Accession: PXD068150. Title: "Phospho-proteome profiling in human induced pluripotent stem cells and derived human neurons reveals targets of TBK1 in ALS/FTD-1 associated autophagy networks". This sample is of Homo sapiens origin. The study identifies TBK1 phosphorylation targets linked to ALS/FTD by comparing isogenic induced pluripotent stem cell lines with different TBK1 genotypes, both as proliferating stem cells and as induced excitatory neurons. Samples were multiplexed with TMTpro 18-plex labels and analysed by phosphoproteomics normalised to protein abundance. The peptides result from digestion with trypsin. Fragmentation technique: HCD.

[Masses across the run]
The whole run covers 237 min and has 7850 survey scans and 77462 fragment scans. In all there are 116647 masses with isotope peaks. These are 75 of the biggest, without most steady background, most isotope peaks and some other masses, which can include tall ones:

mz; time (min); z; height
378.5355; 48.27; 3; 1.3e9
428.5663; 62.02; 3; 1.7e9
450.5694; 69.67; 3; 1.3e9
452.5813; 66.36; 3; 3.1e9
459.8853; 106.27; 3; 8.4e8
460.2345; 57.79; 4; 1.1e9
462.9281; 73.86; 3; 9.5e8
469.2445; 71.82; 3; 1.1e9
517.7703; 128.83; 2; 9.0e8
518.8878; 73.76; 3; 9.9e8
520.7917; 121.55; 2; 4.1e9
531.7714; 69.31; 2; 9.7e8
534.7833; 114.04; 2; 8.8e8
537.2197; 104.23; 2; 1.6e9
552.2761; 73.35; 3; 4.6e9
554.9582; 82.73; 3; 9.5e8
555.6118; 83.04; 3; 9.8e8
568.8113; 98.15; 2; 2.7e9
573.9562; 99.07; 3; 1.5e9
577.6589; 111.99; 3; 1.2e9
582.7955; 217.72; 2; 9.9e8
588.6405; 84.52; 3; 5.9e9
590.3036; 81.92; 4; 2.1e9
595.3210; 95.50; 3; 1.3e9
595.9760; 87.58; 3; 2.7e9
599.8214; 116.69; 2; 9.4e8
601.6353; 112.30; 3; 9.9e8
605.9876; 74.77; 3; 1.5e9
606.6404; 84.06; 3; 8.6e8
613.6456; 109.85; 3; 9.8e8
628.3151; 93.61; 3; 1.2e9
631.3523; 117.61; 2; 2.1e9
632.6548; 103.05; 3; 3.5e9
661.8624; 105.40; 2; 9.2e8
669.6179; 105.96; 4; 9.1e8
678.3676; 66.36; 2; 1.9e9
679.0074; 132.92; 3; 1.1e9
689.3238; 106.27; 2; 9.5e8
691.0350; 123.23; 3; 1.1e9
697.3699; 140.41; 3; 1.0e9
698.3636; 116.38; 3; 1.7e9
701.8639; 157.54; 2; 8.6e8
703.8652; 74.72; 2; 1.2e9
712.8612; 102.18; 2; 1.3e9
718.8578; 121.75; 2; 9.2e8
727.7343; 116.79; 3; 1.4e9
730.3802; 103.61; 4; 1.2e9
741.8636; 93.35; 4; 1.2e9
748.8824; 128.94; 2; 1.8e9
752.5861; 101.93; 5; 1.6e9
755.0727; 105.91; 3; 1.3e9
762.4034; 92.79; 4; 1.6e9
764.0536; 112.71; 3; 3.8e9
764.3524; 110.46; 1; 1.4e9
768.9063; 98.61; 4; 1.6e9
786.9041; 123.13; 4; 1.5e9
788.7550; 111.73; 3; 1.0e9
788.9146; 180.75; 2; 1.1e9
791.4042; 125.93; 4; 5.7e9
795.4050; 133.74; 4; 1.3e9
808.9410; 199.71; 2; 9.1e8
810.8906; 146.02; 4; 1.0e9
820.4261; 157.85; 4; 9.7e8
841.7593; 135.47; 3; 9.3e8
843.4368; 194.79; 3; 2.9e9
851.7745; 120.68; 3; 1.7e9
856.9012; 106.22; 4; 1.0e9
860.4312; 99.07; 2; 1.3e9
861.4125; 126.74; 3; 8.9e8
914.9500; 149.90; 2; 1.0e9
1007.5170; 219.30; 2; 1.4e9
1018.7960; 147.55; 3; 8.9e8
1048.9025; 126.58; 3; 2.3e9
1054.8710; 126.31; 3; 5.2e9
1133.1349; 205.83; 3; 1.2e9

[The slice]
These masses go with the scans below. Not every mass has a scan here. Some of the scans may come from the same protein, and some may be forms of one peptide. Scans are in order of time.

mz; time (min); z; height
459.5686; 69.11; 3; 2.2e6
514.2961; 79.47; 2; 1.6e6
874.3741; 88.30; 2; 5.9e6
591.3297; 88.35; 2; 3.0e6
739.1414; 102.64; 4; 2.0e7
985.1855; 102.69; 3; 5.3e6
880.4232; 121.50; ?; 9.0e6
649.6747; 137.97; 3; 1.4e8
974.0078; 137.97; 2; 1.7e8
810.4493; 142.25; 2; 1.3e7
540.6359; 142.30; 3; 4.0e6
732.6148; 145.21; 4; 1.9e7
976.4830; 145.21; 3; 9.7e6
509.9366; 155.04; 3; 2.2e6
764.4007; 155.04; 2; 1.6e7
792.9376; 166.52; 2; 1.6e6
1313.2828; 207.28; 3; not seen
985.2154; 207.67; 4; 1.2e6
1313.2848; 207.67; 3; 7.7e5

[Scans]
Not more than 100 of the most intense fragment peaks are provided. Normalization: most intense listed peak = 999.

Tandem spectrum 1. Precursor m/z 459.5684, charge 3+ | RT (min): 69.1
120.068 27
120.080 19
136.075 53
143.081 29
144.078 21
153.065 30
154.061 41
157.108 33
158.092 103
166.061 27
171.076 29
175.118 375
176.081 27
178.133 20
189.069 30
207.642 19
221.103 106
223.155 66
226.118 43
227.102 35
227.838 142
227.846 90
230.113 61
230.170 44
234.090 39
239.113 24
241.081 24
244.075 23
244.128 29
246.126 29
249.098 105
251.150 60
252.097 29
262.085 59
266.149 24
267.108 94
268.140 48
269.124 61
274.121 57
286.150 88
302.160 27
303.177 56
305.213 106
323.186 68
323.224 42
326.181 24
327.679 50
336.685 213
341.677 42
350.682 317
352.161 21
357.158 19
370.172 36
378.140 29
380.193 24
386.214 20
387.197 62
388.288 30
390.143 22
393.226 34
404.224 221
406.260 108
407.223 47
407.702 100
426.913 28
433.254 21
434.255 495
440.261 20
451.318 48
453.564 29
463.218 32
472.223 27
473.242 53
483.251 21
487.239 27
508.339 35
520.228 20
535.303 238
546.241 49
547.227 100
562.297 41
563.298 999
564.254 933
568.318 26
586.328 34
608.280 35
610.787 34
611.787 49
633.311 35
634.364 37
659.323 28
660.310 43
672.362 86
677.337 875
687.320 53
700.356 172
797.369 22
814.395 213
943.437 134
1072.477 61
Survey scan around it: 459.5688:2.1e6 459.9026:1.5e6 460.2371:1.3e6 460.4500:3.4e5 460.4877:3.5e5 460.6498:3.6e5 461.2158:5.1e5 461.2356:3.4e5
Best hit: [+304.2071]-EEHLC[+57.0215]TQR [high]
From: Isoform 2 of Tropomyosin alpha-3 chain (TPM3, P06753-2)
Peak assignments: 563.298 b2, 564.254 y4, 677.337 y5, 434.255 b1, 175.118 y1, 350.682 b3²⁺, 535.303 a2, 404.224 y3, 814.395 y6, 700.356 b3, 943.437 y7, 406.260 a1, 305.213 whole tag, 249.098 int(EH-H2O), 158.092 y1-NH3, 547.227 y4-NH3, 407.702 y6²⁺, 267.108 int(EH), 286.150 y2-NH3, 672.362 a3, 223.155 int(HL-CO), 387.197 y3-NH3, 230.113 int(TQ), 251.150 int(HL), 262.085 int(C[+57.0215]T), 274.121 int(LC[+57.0215]), 303.177 y2, 546.241 y4-H2O, 407.223 b4²⁺, 660.310 y5-NH3, 341.677 b3-H2O²⁺, 234.090 int(C[+57.0215]T-CO), 157.108 y1-H2O, 463.218 y7-H2O²⁺, 453.564 precursor-H2O³⁺, 246.126 int(LC[+57.0215]-CO), 659.323 y5-H2O, 487.239 b5²⁺, 472.223 y7²⁺, 239.113 int(EH-CO), 380.193 int(EHL), 244.075 int(C[+57.0215]T-H2O), 797.369 y6-NH3, 390.143 int(C[+57.0215]TQ), 386.214 y3-H2O

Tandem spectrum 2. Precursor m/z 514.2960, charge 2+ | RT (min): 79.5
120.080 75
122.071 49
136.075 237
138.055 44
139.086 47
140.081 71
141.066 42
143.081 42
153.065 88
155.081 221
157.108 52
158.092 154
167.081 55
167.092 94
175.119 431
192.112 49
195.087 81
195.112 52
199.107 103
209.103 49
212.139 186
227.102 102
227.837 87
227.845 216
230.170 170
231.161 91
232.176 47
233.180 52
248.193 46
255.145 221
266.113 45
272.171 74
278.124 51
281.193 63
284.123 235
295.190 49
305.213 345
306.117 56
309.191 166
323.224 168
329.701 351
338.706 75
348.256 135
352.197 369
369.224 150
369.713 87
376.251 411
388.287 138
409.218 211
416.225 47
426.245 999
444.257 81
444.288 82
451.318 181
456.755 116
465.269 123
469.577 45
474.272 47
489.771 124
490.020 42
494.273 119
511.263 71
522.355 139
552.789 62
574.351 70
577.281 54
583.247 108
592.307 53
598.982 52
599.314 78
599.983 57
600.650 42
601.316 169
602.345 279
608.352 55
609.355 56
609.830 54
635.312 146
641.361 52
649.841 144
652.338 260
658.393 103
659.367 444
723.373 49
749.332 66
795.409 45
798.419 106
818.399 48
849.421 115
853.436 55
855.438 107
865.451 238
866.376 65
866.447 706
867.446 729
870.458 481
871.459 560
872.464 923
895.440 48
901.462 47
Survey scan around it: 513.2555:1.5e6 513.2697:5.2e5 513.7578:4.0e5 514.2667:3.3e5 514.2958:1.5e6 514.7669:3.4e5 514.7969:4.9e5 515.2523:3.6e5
Best hit: [+304.2071]-APEGPPR [high]
From: U3 small nucleolar RNA-associated protein 14 homolog A (UTP14A, Q9BVJ6) (or a close relative)
Peak assignments: 426.245 y4, 659.367 b4, 175.119 y1, 376.251 b1, 352.197 y3-NH3, 305.213 whole tag, 602.345 b3, 652.338 y6, 284.123 int(PEG), 255.145 y2-NH3, 409.218 y4-NH3, 158.092 y1-NH3, 369.224 y3, 635.312 y6-NH3, 348.256 a1, 272.171 y2, 574.351 a3, 157.108 y1-H2O, 641.361 b4-H2O, 266.113 int(PEG-H2O)

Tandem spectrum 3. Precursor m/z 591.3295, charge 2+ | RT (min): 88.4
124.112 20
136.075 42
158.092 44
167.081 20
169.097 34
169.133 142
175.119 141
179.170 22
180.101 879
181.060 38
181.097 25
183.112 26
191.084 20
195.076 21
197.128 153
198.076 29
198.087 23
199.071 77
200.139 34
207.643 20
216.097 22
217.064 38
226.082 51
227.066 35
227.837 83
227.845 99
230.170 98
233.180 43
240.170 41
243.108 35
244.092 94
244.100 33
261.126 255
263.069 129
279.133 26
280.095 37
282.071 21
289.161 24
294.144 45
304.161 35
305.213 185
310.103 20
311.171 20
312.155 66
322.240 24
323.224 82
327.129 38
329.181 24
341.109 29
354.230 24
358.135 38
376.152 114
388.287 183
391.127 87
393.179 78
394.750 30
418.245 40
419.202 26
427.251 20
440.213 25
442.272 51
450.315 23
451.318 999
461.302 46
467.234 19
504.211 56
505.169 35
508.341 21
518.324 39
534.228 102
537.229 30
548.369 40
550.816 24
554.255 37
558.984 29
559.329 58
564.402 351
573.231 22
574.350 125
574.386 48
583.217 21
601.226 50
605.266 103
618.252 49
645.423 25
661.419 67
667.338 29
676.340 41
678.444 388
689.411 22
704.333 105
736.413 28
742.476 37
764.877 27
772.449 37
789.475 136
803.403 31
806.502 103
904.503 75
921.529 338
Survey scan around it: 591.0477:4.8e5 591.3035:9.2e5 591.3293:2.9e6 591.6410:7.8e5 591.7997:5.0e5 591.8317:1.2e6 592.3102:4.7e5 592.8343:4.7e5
Best hit: LM[+15.9949]DQNLK[+304.2071] [high]
From: Isoform 2 of Tropomyosin alpha-3 chain (TPM3, P06753-2) (or a close relative)
Peak assignments: 451.318 y1, 678.444 y3, 564.402 y2, 921.529 y5, 261.126 b2, 305.213 whole tag, 197.128 b2-CH4SO, 789.475 y4-NH3, 376.152 b3, 806.502 y4, 391.127 int(M[+15.9949]DQ), 904.503 y5-NH3, 661.419 y3-NH3, 312.155 b3-CH4SO, 559.329 precursor-CH4SO²⁺, 504.211 b4, 601.226 b5-NH3, 618.252 b5, 358.135 int(DQN), 554.255 b5-CH4SO, 505.169 int(M[+15.9949]DQN), 667.338 b6-CH4SO, 440.213 b4-CH4SO

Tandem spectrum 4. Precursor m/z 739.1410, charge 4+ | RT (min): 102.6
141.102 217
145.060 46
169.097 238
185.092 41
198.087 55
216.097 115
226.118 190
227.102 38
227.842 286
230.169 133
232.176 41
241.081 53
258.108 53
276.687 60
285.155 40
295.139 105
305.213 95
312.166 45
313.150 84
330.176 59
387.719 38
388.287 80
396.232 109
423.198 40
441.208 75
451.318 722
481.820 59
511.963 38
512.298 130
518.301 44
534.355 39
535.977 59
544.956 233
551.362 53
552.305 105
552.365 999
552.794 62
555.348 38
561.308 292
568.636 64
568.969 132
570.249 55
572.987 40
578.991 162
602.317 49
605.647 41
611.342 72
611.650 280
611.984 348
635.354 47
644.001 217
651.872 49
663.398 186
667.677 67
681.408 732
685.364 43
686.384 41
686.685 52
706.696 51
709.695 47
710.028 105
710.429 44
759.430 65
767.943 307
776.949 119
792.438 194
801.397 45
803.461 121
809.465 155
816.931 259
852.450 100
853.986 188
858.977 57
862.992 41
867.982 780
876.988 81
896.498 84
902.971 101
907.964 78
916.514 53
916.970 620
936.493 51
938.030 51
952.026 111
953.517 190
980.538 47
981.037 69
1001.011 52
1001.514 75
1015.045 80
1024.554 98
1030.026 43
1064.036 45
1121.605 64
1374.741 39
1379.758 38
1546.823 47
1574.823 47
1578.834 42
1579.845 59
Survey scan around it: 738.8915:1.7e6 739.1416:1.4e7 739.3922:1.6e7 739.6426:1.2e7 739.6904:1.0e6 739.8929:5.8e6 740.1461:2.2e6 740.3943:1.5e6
Best hit: [+304.2071]-K[+304.2071]RS[+79.9663]ELSQDAEPAGSQETK[+304.2071] [medium]; alternatively [+304.2071]-K[+304.2071]RSELS[+79.9663]QDAEPAGSQETK[+304.2071] [very low]
From: U3 small nucleolar RNA-associated protein 14 homolog A (UTP14A, Q9BVJ6)
Peak assignments, assuming the first: 552.365 y2, 867.982 b10-H3PO4²⁺, 681.408 y3, 451.318 y1, 916.970 b10²⁺, 611.984 b10³⁺+i, 767.943 b8-H3PO4²⁺, 561.308 y8²⁺, 611.650 b10³⁺, 816.931 b8²⁺, 169.097 int(PA), 544.956 b8³⁺, 644.001 b11³⁺, 141.102 int(PA-CO), 792.438 y4-NH3, 226.118 int(PAG), 953.517 y6, 663.398 y3-H2O, 809.465 y4, 803.461 b9-H3PO4²⁺, 216.097 int(SQ), 952.026 b12-H3PO4²⁺, 396.232 y4-H2O²⁺, 552.305 y8-H2O²⁺, 852.450 b9²⁺, 1024.554 y7, 305.213 whole tag, 896.498 y5, 313.150 int(PAGS), 907.964 b10-H2O²⁺, 1001.514 b12²⁺+i, 441.208 int(PAGSQ), 981.037 b13-H3PO4²⁺+i, 667.677 b12³⁺, 1121.605 y8, 568.636 b9³⁺, 552.794 y8-NH3²⁺, 276.687 y2²⁺, 481.820 b3-H3PO4²⁺, 570.249 int(PAGSQE), 198.087 int(SQ-H2O), 916.514 b11-H3PO4²⁺, 258.108 int(QE), 1001.011 b12²⁺, 686.685 b13³⁺, 936.493 y6-NH3, 651.872 b5²⁺, 980.538 b13-H3PO4²⁺, 145.060 int(GS), 801.397 b16³⁺, 1064.036 b14-H2O²⁺, 710.429 b7-H3PO4²⁺, 686.384 b6-H2O²⁺, 534.355 y2-H2O, 227.102 int(EP)

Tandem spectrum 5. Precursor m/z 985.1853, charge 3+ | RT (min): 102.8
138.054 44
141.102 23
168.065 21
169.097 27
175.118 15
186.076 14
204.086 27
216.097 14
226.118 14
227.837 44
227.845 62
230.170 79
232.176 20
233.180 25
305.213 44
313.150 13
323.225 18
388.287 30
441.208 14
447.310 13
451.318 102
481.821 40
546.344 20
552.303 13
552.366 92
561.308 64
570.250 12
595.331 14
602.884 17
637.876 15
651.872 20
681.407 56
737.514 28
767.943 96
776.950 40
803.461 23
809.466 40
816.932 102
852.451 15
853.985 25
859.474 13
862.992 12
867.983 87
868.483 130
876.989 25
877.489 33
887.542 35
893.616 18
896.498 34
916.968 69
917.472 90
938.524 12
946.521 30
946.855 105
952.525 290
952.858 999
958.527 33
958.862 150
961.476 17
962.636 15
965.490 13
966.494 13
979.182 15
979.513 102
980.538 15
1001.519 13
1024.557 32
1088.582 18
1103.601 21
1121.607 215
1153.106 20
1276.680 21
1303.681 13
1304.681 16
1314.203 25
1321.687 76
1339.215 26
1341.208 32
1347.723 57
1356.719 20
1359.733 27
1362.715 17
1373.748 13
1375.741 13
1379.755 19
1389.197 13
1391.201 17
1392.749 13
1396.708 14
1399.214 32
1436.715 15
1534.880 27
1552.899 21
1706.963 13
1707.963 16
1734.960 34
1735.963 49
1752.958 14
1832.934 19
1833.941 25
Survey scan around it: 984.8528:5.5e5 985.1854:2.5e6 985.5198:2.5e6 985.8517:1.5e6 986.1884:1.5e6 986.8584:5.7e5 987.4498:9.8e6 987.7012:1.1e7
Best hit: [+304.2071]-K[+304.2071]RS[+79.9663]ELSQDAEPAGSQETK[+304.2071] [high]
From: U3 small nucleolar RNA-associated protein 14 homolog A (UTP14A, Q9BVJ6)
Peak assignments: 952.525 precursor-H3PO4³⁺, 1121.607 y8, 868.483 b10-H3PO4²⁺+i, 979.513 precursor-NH3³⁺, 816.932 b8²⁺, 451.318 y1, 767.943 b8-H3PO4²⁺, 552.366 y2, 917.472 b10²⁺+i, 867.983 b10-H3PO4²⁺, 1321.687 y10, 916.968 b10²⁺, 561.308 y8²⁺, 681.407 y3, 1735.963 b10-H3PO4+i, 305.213 whole tag, 481.821 b3-H3PO4²⁺, 809.466 y4, 896.498 y5, 1734.960 b10-H3PO4, 1024.557 y7, 737.514 b1, 1534.880 b8-H3PO4, 1833.941 b10+i, 803.461 b9-H3PO4²⁺, 1103.601 y8-H2O, 651.872 b5²⁺, 546.344 b4-H3PO4²⁺, 1832.934 b10, 893.616 b2, 602.884 b5-H3PO4²⁺, 1304.681 y10-H2O+i, 962.636 b3-H3PO4, 1436.715 y11, 852.451 b9²⁺, 979.182 precursor-H2O³⁺, 980.538 b13-H3PO4²⁺, 595.331 b4²⁺, 216.097 int(AGS), 226.118 int(PAG), 441.208 int(PAGSQ), 552.303 y8-H2O²⁺, 1303.681 y10-H2O, 447.310 b2²⁺, 313.150 int(PAGS), 965.490 b11²⁺, 570.250 int(PAGSQE)

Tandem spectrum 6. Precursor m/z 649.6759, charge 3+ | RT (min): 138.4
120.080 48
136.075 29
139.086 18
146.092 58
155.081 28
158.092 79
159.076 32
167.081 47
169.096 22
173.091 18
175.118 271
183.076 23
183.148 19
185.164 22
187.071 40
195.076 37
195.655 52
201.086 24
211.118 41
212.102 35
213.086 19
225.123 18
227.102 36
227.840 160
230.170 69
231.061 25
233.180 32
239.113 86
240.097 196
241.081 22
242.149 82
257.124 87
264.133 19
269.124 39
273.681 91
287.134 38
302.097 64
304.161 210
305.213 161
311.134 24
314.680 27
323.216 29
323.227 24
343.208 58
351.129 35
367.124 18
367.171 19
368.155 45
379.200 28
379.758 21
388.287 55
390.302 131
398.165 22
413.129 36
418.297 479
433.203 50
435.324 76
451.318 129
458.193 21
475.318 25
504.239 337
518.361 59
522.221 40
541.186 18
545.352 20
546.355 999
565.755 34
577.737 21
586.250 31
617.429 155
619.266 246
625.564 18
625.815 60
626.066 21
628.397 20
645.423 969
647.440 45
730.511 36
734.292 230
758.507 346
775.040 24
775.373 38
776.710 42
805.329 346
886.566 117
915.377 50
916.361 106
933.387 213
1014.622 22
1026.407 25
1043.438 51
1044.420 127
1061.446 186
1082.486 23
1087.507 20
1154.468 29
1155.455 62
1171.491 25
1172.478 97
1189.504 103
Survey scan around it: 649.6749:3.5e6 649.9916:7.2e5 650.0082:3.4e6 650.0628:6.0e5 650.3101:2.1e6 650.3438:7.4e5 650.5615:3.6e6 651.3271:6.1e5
Best hit: [+304.2071]-IQVLQQQADDAEER [high]
From: Isoform 2 of Tropomyosin alpha-3 chain (TPM3, P06753-2) (or a close relative)
Peak assignments: 546.355 b2, 645.423 b3, 418.297 b1, 758.507 b4, 805.329 y7, 504.239 y4, 175.118 y1, 619.266 y5, 734.292 y6, 933.387 y8, 304.161 y2, 1061.446 y9, 305.213 whole tag, 617.429 a3, 390.302 a1, 1044.420 y9-NH3, 886.566 b5, 916.361 y8-NH3, 1189.504 y10, 1172.478 y10-NH3, 257.124 int(QQ), 242.149 int(LQ), 158.092 y1-NH3, 302.097 int(ADD), 518.361 a2, 1043.438 y9-H2O, 915.377 y8-H2O, 433.203 y3, 522.221 y9-H2O²⁺, 187.071 int(AD), 287.134 y2-NH3, 730.511 a4, 159.076 int(AD-CO), 586.250 y10-H2O²⁺, 1171.491 y10-H2O, 231.061 int(DD), 201.086 int(AE), 183.076 int(AE-H2O), 1014.622 b6, 458.193 y8-H2O²⁺, 628.397 b3-NH3, 173.091 int(AE-CO)

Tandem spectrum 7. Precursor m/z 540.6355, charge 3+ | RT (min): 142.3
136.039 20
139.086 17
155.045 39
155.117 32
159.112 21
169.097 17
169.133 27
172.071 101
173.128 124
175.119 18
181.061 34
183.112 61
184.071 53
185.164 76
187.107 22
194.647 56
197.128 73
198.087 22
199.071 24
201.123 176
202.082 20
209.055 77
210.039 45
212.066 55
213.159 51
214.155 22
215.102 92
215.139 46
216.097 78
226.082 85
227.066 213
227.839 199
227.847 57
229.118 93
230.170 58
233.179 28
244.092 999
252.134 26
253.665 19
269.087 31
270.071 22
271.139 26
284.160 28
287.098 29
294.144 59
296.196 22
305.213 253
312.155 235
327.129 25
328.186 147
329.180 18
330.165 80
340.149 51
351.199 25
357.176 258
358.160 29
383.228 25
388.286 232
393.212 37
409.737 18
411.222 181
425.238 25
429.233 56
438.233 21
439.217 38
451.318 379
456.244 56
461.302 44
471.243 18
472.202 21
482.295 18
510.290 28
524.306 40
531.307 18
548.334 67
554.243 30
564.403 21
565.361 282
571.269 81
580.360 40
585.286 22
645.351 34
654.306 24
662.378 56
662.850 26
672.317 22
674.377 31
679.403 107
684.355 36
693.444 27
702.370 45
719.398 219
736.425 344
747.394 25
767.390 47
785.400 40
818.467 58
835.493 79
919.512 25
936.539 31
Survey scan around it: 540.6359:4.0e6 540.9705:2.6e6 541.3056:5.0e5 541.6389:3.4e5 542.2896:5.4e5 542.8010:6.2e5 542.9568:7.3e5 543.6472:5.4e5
Best hit: DQIVDLTVGNNK[+304.2071] [high]
From: Keratin, type I cytoskeletal 9 (KRT9, P35527) (or a close relative), a common contaminant
Peak assignments: 244.092 b2, 451.318 y1, 736.425 y4, 565.361 y2, 357.176 b3, 305.213 whole tag, 312.155 int(DLT-H2O), 719.398 y4-NH3, 227.066 b2-NH3, 201.123 int(TV), 328.186 int(IVD), 173.128 int(TV-CO), 679.403 y3, 172.071 int(GN), 229.118 int(DL), 215.102 int(VD), 226.082 b2-H2O, 571.269 b5, 330.165 int(DLT), 835.493 y5, 216.097 a2, 185.164 int(IV-CO), 197.128 int(LT-H2O), 548.334 y2-NH3, 183.112 int(TV-H2O), 818.467 y5-NH3, 429.233 int(VDLT), 456.244 b4, 662.378 y3-NH3, 213.159 int(IV), 340.149 b3-NH3, 767.390 b7-H2O, 215.139 int(LT), 785.400 b7, 439.217 b4-NH3, 684.355 b6, 936.539 y6, 554.243 b5-NH3, 271.139 int(VGN), 919.512 y6-NH3, 187.107 int(VD-CO), 438.233 b4-H2O, 329.180 a3, 409.737 y5-NH3²⁺

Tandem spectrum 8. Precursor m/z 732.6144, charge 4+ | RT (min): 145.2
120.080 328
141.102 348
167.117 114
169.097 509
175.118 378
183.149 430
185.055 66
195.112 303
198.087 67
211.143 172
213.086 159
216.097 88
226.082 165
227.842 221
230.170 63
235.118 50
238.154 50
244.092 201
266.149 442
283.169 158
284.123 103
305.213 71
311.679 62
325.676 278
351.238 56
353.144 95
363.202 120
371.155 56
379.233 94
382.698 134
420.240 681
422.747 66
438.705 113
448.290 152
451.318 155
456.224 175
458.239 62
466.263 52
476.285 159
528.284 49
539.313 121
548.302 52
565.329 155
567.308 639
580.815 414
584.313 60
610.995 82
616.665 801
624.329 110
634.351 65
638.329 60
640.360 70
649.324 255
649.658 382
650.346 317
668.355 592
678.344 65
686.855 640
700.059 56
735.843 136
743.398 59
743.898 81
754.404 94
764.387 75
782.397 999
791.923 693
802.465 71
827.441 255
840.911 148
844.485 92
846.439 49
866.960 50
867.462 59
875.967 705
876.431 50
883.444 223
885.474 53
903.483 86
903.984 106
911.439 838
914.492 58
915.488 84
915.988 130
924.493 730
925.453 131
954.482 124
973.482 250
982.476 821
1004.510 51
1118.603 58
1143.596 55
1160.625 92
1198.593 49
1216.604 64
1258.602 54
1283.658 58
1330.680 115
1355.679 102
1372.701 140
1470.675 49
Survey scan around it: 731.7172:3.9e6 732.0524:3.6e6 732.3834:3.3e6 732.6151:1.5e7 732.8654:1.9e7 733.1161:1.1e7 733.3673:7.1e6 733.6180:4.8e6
Best hit: [+304.2071]-DFTNEAPPAPLPDASASPLS[+79.9663]PHRR [high]
From: Myosin phosphatase Rho-interacting protein (MPRIP, Q6WCQ1)
Peak assignments: 782.397 b4, 911.439 b5, 982.476 b6, 924.493 y18-H3PO4²⁺, 875.967 y17-H3PO4²⁺, 791.923 y15-H3PO4²⁺, 420.240 b1, 686.855 y13-H3PO4²⁺, 567.308 b2, 668.355 b3, 169.097 int(AP), 266.149 int(APP), 183.149 int(PL-CO), 580.815 y11-H3PO4²⁺, 649.658 y18³⁺+i, 175.118 y1, 141.102 int(AP-CO), 120.080 imm F, 650.346 b3-H2O, 195.112 int(PP), 827.441 y16-H3PO4²⁺, 649.324 y18³⁺, 973.482 y18²⁺, 883.444 a5, 244.092 int(NE), 211.143 int(PL), 226.082 int(NE-H2O), 213.086 int(PD), 476.285 int(PPAPL), 283.169 y4²⁺, 565.329 y4, 840.911 y15²⁺, 1372.701 y13-H3PO4, 735.843 y13²⁺, 954.482 a6, 539.313 a2, 363.202 int(PPAP), 167.117 int(PP-CO), 284.123 int(PDA), 754.404 a4, 379.233 int(PAPL), 844.485 y7-H3PO4, 1160.625 y11-H3PO4, 216.097 int(TN), 743.898 y14-H3PO4²⁺+i, 764.387 b4-H2O, 305.213 whole tag, 640.360 a3, 198.087 int(TN-H2O), 422.747 y7-H3PO4²⁺, 634.351 y5-H3PO4, 638.329 y12-H3PO4²⁺, 743.398 y14-H3PO4²⁺, 371.155 int(PDAS), 1258.602 y11, 548.302 y4-NH3, 466.263 y8-H3PO4²⁺, 876.431 y16²⁺, 235.118 int(PH), 1470.675 y13

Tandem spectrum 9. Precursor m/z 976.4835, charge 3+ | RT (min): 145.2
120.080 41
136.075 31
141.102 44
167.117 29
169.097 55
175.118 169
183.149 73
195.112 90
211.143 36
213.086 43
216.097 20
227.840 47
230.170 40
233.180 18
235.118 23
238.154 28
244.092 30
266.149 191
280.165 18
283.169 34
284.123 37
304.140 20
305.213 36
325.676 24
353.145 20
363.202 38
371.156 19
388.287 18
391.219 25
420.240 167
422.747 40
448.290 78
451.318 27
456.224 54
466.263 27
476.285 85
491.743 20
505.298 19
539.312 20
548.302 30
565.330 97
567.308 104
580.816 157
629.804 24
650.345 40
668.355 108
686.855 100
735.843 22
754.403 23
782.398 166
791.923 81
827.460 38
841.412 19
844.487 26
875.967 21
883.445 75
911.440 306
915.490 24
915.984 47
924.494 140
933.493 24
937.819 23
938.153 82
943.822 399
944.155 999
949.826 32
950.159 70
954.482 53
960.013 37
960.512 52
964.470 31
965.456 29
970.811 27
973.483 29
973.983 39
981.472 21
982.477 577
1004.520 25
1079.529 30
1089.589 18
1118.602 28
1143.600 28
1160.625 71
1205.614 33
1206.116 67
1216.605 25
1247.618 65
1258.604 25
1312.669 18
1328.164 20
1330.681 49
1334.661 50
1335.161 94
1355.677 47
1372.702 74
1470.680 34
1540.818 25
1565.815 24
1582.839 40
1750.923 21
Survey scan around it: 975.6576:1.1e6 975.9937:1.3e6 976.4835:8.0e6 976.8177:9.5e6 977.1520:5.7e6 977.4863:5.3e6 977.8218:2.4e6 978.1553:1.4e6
Same neutral mass as scan 8, at another charge and at about the same time. The peaks in common include scan 8's b6, y1, y4, y4²⁺, y11, y13, y13²⁺ and y18²⁺.
Best hit: [+304.2071]-DFTNEAPPAPLPDASASPLS[+79.9663]PHRR [fairly high]; alternatively [+304.2071]-DFTNEAPPAPLPDASAS[+79.9663]PLSPHRR [very low]
From: Myosin phosphatase Rho-interacting protein (MPRIP, Q6WCQ1)
Peak assignments, assuming the first: 944.155 precursor-H3PO4³⁺+i, 982.477 b6, 943.822 precursor-H3PO4³⁺, 911.440 b5, 266.149 int(APP), 175.118 y1, 420.240 b1, 782.398 b4, 580.816 y11-H3PO4²⁺, 924.494 y18-H3PO4²⁺, 668.355 b3, 567.308 b2, 686.855 y13-H3PO4²⁺, 565.330 y4, 195.112 int(PP), 476.285 int(PPAPL), 791.923 y15-H3PO4²⁺, 883.445 a5, 1372.702 y13-H3PO4, 183.149 int(PL-CO), 1160.625 y11-H3PO4, 1206.116 y23-H3PO4²⁺+i, 1247.618 b9, 169.097 int(AP), 954.482 a6, 960.512 y19-H3PO4²⁺+i, 141.102 int(AP-CO), 213.086 int(PD), 120.080 imm F, 422.747 y7-H3PO4²⁺, 1582.839 y15-H3PO4, 650.345 b3-H2O, 973.983 y18²⁺+i, 363.202 int(PPAP), 960.013 y19-H3PO4²⁺, 284.123 int(PDA), 305.213 whole tag, 211.143 int(PL), 1470.680 y13, 283.169 y4²⁺, 1205.614 y23-H3PO4²⁺, 964.470 b6-H2O, 244.092 int(NE), 548.302 y4-NH3, 1079.529 b7, 167.117 int(PP-CO), 965.456 b6-NH3, 973.483 y18²⁺, 970.811 precursor-NH3³⁺, 466.263 y8-H3PO4²⁺, 844.487 y7-H3PO4, 1258.604 y11, 391.219 int(PHR), 629.804 y11²⁺, 754.403 a4, 235.118 int(PH), 735.843 y13²⁺, 875.967 y17-H3PO4²⁺, 1750.923 y17-H3PO4, 216.097 int(TN), 539.312 a2, 1328.164 b23-H3PO4²⁺, 371.156 int(PDAS), 1089.589 y10-H3PO4

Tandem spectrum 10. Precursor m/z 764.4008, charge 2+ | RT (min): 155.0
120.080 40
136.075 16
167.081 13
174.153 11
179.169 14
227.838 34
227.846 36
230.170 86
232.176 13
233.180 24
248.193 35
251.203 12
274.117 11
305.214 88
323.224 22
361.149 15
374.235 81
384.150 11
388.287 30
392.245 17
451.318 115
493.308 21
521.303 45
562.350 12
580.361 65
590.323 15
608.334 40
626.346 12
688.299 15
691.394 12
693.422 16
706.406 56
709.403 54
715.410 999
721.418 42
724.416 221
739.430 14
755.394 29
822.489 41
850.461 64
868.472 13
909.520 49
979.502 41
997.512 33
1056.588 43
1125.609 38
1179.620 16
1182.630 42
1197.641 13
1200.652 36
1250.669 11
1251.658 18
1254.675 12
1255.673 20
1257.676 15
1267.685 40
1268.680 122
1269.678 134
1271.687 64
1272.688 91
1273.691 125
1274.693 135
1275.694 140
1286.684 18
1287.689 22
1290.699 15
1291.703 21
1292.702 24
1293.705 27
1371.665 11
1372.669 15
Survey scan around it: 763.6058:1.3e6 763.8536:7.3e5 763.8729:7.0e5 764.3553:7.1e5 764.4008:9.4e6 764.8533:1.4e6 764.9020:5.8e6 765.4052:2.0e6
Best hit: [+304.2071]-S[+79.9663]FSLEEK[+304.2071] [high]
From: PIN2/TERF1-interacting telomerase inhibitor 1 (PINX1, Q96BK5)
Peak assignments: 715.410 precursor-H3PO4²⁺, 451.318 y1, 305.214 whole tag, 580.361 y2, 850.461 b5-H3PO4, 709.403 y3, 909.520 y5, 521.303 b2-H3PO4, 1056.588 y6, 721.418 b4-H3PO4, 979.502 b6-H3PO4, 822.489 y4, 120.080 imm F, 608.334 b3-H3PO4, 755.394 precursor-H2O²⁺, 688.299 b3-H2O, 562.350 y2-H2O, 691.394 y3-H2O

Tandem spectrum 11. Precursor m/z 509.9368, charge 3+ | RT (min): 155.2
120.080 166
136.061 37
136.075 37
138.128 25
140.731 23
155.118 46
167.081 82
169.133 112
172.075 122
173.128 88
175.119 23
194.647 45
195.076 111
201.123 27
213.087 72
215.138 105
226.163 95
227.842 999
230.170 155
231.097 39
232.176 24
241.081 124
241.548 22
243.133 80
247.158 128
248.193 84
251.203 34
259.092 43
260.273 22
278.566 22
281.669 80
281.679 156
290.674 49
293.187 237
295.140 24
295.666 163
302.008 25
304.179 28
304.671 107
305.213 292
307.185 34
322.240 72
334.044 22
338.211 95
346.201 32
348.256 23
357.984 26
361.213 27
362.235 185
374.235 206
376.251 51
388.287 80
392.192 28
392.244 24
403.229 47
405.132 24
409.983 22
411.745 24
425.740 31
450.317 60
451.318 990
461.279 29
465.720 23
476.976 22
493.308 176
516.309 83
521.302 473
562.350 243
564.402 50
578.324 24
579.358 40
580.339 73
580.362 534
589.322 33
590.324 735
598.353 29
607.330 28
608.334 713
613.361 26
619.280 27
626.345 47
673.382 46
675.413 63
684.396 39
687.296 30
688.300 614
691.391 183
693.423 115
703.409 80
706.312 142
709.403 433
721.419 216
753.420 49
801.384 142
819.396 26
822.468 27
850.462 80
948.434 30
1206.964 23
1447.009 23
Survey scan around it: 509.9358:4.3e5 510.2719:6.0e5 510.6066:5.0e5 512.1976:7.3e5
The same neutral mass as scan 10, in a different charge state and at about the same time. Shared peaks include that scan's y1, y2 and y3.
Best hit: [+304.2071]-S[+79.9663]FSLEEK[+304.2071] [high]
From: PIN2/TERF1-interacting telomerase inhibitor 1 (PINX1, Q96BK5)
Peak assignments: 451.318 y1, 608.334 b3-H3PO4, 688.300 b3-H2O, 580.362 y2, 521.302 b2-H3PO4, 709.403 y3, 305.213 whole tag, 562.350 y2-H2O, 721.419 b4-H3PO4, 691.391 y3-H2O, 120.080 imm F, 281.679 y2-H2O²⁺, 706.312 b3, 801.384 b4-H2O, 241.081 int(EE-H2O), 215.138 int(LE-CO), 226.163 y1²⁺, 173.128 int(SL-CO), 243.133 int(LE), 850.462 b5-H3PO4, 259.092 int(EE), 231.097 int(EE-CO), 346.201 y3-H2O²⁺, 948.434 b5, 619.280 b2, 201.123 int(SL), 819.396 b4, 411.745 y4²⁺

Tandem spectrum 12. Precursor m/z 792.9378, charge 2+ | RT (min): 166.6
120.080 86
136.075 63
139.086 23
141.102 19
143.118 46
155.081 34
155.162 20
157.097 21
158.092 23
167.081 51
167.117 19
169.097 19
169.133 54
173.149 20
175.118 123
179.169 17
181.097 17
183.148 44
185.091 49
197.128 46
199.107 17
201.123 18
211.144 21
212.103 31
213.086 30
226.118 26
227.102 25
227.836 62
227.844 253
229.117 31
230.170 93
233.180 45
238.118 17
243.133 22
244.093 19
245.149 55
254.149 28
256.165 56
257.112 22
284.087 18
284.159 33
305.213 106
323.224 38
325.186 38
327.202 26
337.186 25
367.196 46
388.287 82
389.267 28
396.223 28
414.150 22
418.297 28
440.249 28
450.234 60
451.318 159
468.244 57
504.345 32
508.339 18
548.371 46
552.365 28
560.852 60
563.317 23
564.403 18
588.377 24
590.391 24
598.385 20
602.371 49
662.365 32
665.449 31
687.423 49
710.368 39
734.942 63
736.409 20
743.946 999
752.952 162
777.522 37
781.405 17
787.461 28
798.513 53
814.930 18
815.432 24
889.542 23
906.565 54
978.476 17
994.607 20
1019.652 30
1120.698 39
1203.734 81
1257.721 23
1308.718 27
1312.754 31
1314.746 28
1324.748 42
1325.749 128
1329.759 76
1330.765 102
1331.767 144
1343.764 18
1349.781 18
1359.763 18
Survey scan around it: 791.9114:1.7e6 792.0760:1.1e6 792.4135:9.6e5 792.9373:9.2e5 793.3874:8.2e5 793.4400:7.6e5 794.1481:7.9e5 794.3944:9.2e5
Best hit: [+42.0106]-AGIT[+79.9663]TIEAVK[+304.2071]R [high]
From: Isoform 2 of Tropomyosin alpha-3 chain (TPM3, P06753-2) (or a close relative)
Peak assignments: 743.946 precursor-H3PO4²⁺, 175.118 y1, 305.213 whole tag, 1203.734 y8-H3PO4, 560.852 y7²⁺, 468.244 b5-H3PO4, 256.165 a3, 906.565 y5, 687.423 y10-H3PO4²⁺, 602.371 y8-H3PO4²⁺, 367.196 b4-H3PO4, 1120.698 y7, 710.368 b7-H3PO4, 777.522 y4, 284.159 b3, 1019.652 y6, 590.391 y2-NH3, 889.542 y5-NH3, 158.092 y1-NH3, 736.409 y10²⁺, 781.405 b8-H3PO4

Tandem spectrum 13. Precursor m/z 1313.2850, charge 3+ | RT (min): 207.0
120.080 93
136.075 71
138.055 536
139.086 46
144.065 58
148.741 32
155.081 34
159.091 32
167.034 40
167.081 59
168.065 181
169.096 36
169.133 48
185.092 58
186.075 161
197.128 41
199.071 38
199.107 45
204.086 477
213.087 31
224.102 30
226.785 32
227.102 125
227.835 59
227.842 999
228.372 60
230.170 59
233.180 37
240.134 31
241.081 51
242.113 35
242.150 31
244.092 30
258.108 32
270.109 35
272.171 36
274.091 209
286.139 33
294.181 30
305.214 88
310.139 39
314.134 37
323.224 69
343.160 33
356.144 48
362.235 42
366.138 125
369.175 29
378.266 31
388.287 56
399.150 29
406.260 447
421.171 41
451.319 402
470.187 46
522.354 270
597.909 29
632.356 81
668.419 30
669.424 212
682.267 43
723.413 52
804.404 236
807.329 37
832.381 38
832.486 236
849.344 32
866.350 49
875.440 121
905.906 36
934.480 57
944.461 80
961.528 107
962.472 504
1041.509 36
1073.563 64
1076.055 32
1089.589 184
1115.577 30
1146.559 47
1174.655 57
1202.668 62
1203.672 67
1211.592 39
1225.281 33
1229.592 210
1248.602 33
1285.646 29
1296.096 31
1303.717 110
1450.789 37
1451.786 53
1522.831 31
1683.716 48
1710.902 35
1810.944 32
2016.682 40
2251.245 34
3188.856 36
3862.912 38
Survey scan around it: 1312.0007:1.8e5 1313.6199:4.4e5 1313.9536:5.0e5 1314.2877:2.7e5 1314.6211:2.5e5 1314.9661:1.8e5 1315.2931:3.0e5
Best hit: [+304.2071]-TPEGDASPST[+79.9663]PEENETTTTSAFTIQEYFAK[+304.2071] [medium]; alternatively [+304.2071]-TPEGDASPSTPEENET[+79.9663]TTTSAFTIQEYFAK[+304.2071] [very low]; alternatively [+304.2071]-TPEGDASPSTPEENETT[+79.9663]TTSAFTIQEYFAK[+304.2071] [very low]
From: PIN2/TERF1-interacting telomerase inhibitor 1 (PINX1, Q96BK5)
Peak assignments, assuming the first: 962.472 b7, 406.260 b1, 451.319 y1, 522.354 y2, 832.486 y4, 804.404 b5, 669.424 y3, 1229.592 b10-H3PO4, 1089.589 y6, 875.440 b6, 1303.717 y8, 961.528 y5, 120.080 imm F, 305.214 whole tag, 632.356 b3, 944.461 b7-H2O, 136.075 imm Y, 1203.672 y7+i, 1202.668 y7, 934.480 a7, 1451.786 y9+i, 356.144 int(PEE), 1146.559 b9, 470.187 int(PEEN), 421.171 int(QEY), 1450.789 y9, 1041.509 b8-H2O, 343.160 int(ASPS), 1248.602 y19-H2O²⁺, 1810.944 y13, 378.266 a1, 244.092 int(GDA), 399.150 int(PEGD)

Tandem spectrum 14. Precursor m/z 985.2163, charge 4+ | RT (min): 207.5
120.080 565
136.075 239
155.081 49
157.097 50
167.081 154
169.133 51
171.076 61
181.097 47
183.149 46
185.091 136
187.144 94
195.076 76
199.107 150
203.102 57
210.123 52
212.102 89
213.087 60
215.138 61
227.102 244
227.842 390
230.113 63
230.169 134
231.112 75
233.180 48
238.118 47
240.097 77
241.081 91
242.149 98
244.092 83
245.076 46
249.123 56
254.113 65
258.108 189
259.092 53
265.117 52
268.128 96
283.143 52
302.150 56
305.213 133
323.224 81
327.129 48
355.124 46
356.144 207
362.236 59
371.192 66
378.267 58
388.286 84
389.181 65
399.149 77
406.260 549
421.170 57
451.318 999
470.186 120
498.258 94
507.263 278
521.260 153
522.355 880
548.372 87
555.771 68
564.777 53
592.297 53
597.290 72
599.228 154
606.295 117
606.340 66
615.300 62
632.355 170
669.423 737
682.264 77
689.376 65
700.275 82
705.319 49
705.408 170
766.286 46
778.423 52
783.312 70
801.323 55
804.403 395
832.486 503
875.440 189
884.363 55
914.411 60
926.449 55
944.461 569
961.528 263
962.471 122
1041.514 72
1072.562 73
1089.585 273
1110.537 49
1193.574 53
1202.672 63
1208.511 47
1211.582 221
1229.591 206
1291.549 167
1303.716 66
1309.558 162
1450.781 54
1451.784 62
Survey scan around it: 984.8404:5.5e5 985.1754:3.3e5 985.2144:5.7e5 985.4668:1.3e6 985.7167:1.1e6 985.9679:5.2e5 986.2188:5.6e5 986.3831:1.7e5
Best hit: [+304.2071]-TPEGDAS[+79.9663]PSTPEENETTTTSAFTIQEYFAK[+304.2071] [fairly high]; alternatively [+304.2071]-TPEGDASPS[+79.9663]TPEENETTTTSAFTIQEYFAK[+304.2071] [very low]
From: PIN2/TERF1-interacting telomerase inhibitor 1 (PINX1, Q96BK5)
Peak assignments, assuming the first: 451.318 y1, 522.355 y2, 669.423 y3, 944.461 b7-H3PO4, 120.080 imm F, 406.260 b1, 832.486 y4, 804.403 b5, 1089.585 y6, 961.528 y5, 227.102 int(PE), 136.075 imm Y, 356.144 int(PEE), 1229.591 b10-H3PO4, 258.108 int(QE), 875.440 b6, 632.355 b3, 1309.558 b10-H2O, 167.081 int(PS-H2O), 599.228 int(PEENE), 199.107 int(TP), 185.091 int(PS), 305.213 whole tag, 470.186 int(PEEN), 242.149 int(IQ), 187.144 int(TI-CO), 241.081 int(EE-H2O), 244.092 int(EN), 700.275 int(PEENET), 399.149 int(PEGD), 240.097 int(QE-H2O), 231.112 int(FT-H2O), 1072.562 y6-NH3, 1041.514 b8-H3PO4, 371.192 int(IQE), 1303.716 y8, 689.376 b4, 230.113 int(QE-CO), 1202.672 y7, 1451.784 y9+i, 215.138 int(TI), 378.267 a1, 203.102 int(TT), 421.170 int(QEY), 249.123 int(FT), 1450.781 y9, 259.092 int(EE), 157.097 int(PS-CO), 1208.511 b9-H2O, 181.097 int(TP-H2O)

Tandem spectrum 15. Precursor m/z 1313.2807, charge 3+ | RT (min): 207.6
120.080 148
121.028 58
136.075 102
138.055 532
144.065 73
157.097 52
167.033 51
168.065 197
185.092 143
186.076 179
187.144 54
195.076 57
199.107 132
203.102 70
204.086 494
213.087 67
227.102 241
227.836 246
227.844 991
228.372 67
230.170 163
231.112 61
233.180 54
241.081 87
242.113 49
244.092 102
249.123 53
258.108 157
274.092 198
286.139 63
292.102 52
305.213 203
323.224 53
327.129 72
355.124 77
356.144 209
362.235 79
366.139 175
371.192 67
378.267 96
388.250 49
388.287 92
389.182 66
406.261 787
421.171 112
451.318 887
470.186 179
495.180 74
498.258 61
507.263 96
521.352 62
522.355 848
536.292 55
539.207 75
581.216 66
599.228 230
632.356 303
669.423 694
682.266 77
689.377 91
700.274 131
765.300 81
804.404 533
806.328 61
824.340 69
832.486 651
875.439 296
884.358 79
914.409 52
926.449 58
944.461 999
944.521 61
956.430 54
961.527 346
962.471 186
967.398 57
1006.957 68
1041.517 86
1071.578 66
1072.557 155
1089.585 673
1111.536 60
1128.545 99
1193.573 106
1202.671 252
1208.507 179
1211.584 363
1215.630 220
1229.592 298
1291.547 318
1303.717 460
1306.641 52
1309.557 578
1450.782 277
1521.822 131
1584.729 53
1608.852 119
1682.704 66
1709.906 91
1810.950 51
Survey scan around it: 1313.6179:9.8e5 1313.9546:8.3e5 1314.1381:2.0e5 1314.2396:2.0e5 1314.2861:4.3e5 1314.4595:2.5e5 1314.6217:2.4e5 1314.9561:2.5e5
Same neutral mass as scan 14, at another charge and at about the same time. The peaks in common include that scan's y2, y3, y4, y5, y6, y7, y8 and y9.
Best hit: [+304.2071]-TPEGDAS[+79.9663]PSTPEENETTTTSAFTIQEYFAK[+304.2071] [low]; alternatively [+304.2071]-TPEGDASPS[+79.9663]TPEENETTTTSAFTIQEYFAK[+304.2071] [very low]; alternatively [+304.2071]-TPEGDASPST[+79.9663]PEENETTTTSAFTIQEYFAK[+304.2071] [very low]
From: PIN2/TERF1-interacting telomerase inhibitor 1 (PINX1, Q96BK5)
Peak assignments, assuming the first: 944.461 b7-H3PO4, 451.318 y1, 522.355 y2, 406.261 b1, 669.423 y3, 1089.585 y6, 832.486 y4, 1309.557 b10-H2O, 804.404 b5, 1303.717 y8, 961.527 y5, 632.356 b3, 1229.592 b10-H3PO4, 875.439 b6, 1450.782 y9, 1202.671 y7, 227.102 int(PE), 599.228 int(PEENE), 356.144 int(PEE), 305.213 whole tag, 470.186 int(PEEN), 1208.507 b9-H2O, 258.108 int(QE), 1072.557 y6-NH3, 120.080 imm F, 185.092 int(PS), 199.107 int(TP), 700.274 int(PEENET), 1521.822 y10, 1608.852 y11, 421.171 int(QEY), 244.092 int(EN), 136.075 imm Y, 1128.545 b9-H3PO4, 378.267 a1, 689.377 b4, 1709.906 y12, 1041.517 b8-H3PO4, 203.102 int(TT), 371.192 int(IQE), 1071.578 y6-H2O, 1682.704 b13, 286.139 int(PST), 231.112 int(FT-H2O), 536.292 y6-H2O²⁺, 249.123 int(FT), 1584.729 b13-H3PO4, 157.097 int(PS-CO), 1810.950 y13

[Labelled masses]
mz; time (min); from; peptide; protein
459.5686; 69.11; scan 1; [+304.2071]-EEHLC[+57.0215]TQR; TPM3
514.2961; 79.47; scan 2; [+304.2071]-APEGPPR; UTP14A (or a close relative)
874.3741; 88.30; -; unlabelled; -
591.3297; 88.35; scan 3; LM[+15.9949]DQNLK[+304.2071]; TPM3 (or a close relative)
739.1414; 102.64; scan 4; [+304.2071]-K[+304.2071]RS[+79.9663]ELSQDAEPAGSQETK[+304.2071] (site uncertain); UTP14A
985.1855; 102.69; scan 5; [+304.2071]-K[+304.2071]RS[+79.9663]ELSQDAEPAGSQETK[+304.2071]; UTP14A
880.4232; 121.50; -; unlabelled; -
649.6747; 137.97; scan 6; [+304.2071]-IQVLQQQADDAEER; TPM3 (or a close relative)
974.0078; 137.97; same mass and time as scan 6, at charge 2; [+304.2071]-IQVLQQQADDAEER; TPM3 (or a close relative)
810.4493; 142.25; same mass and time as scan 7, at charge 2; DQIVDLTVGNNK[+304.2071]; KRT9 (or a close relative), a contaminant
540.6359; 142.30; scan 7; DQIVDLTVGNNK[+304.2071]; KRT9 (or a close relative), a contaminant
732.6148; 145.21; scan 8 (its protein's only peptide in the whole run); [+304.2071]-DFTNEAPPAPLPDASASPLS[+79.9663]PHRR; MPRIP (rests on one peptide)
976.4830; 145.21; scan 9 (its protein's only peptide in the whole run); [+304.2071]-DFTNEAPPAPLPDASASPLS[+79.9663]PHRR (site uncertain); MPRIP (rests on one peptide)
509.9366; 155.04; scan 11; [+304.2071]-S[+79.9663]FSLEEK[+304.2071]; PINX1
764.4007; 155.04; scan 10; [+304.2071]-S[+79.9663]FSLEEK[+304.2071]; PINX1
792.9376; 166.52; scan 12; [+42.0106]-AGIT[+79.9663]TIEAVK[+304.2071]R; TPM3 (or a close relative)
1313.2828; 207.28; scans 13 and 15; [+304.2071]-TPEGDASPST[+79.9663]PEENETTTTSAFTIQEYFAK[+304.2071] (site uncertain); PINX1
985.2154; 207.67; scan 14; [+304.2071]-TPEGDAS[+79.9663]PSTPEENETTTTSAFTIQEYFAK[+304.2071] (site uncertain); PINX1
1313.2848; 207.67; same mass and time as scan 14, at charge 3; [+304.2071]-TPEGDAS[+79.9663]PSTPEENETTTTSAFTIQEYFAK[+304.2071] (site uncertain); PINX1

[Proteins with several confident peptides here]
- Scans 1, 3, 6 and 12: 4 peptides of Isoform 2 of Tropomyosin alpha-3 chain (TPM3, P06753-2). These scans cover residues 2-12, 14-27, 163-169 and 229-236 of its 248 residues. 3 of the peptides could also come from a close relative.
- Scans 2, 4 and 5: 2 peptides of U3 small nucleolar RNA-associated protein 14 homolog A (UTP14A, Q9BVJ6). These scans cover residues 432-449 and 653-659 of its 771 residues. 1 of the peptides could also come from a close relative.
- Scans 10, 11, 13, 14 and 15: 2 peptides of PIN2/TERF1-interacting telomerase inhibitor 1 (PINX1, Q96BK5). These scans cover residues 110-116 and 155-184 of its 328 residues.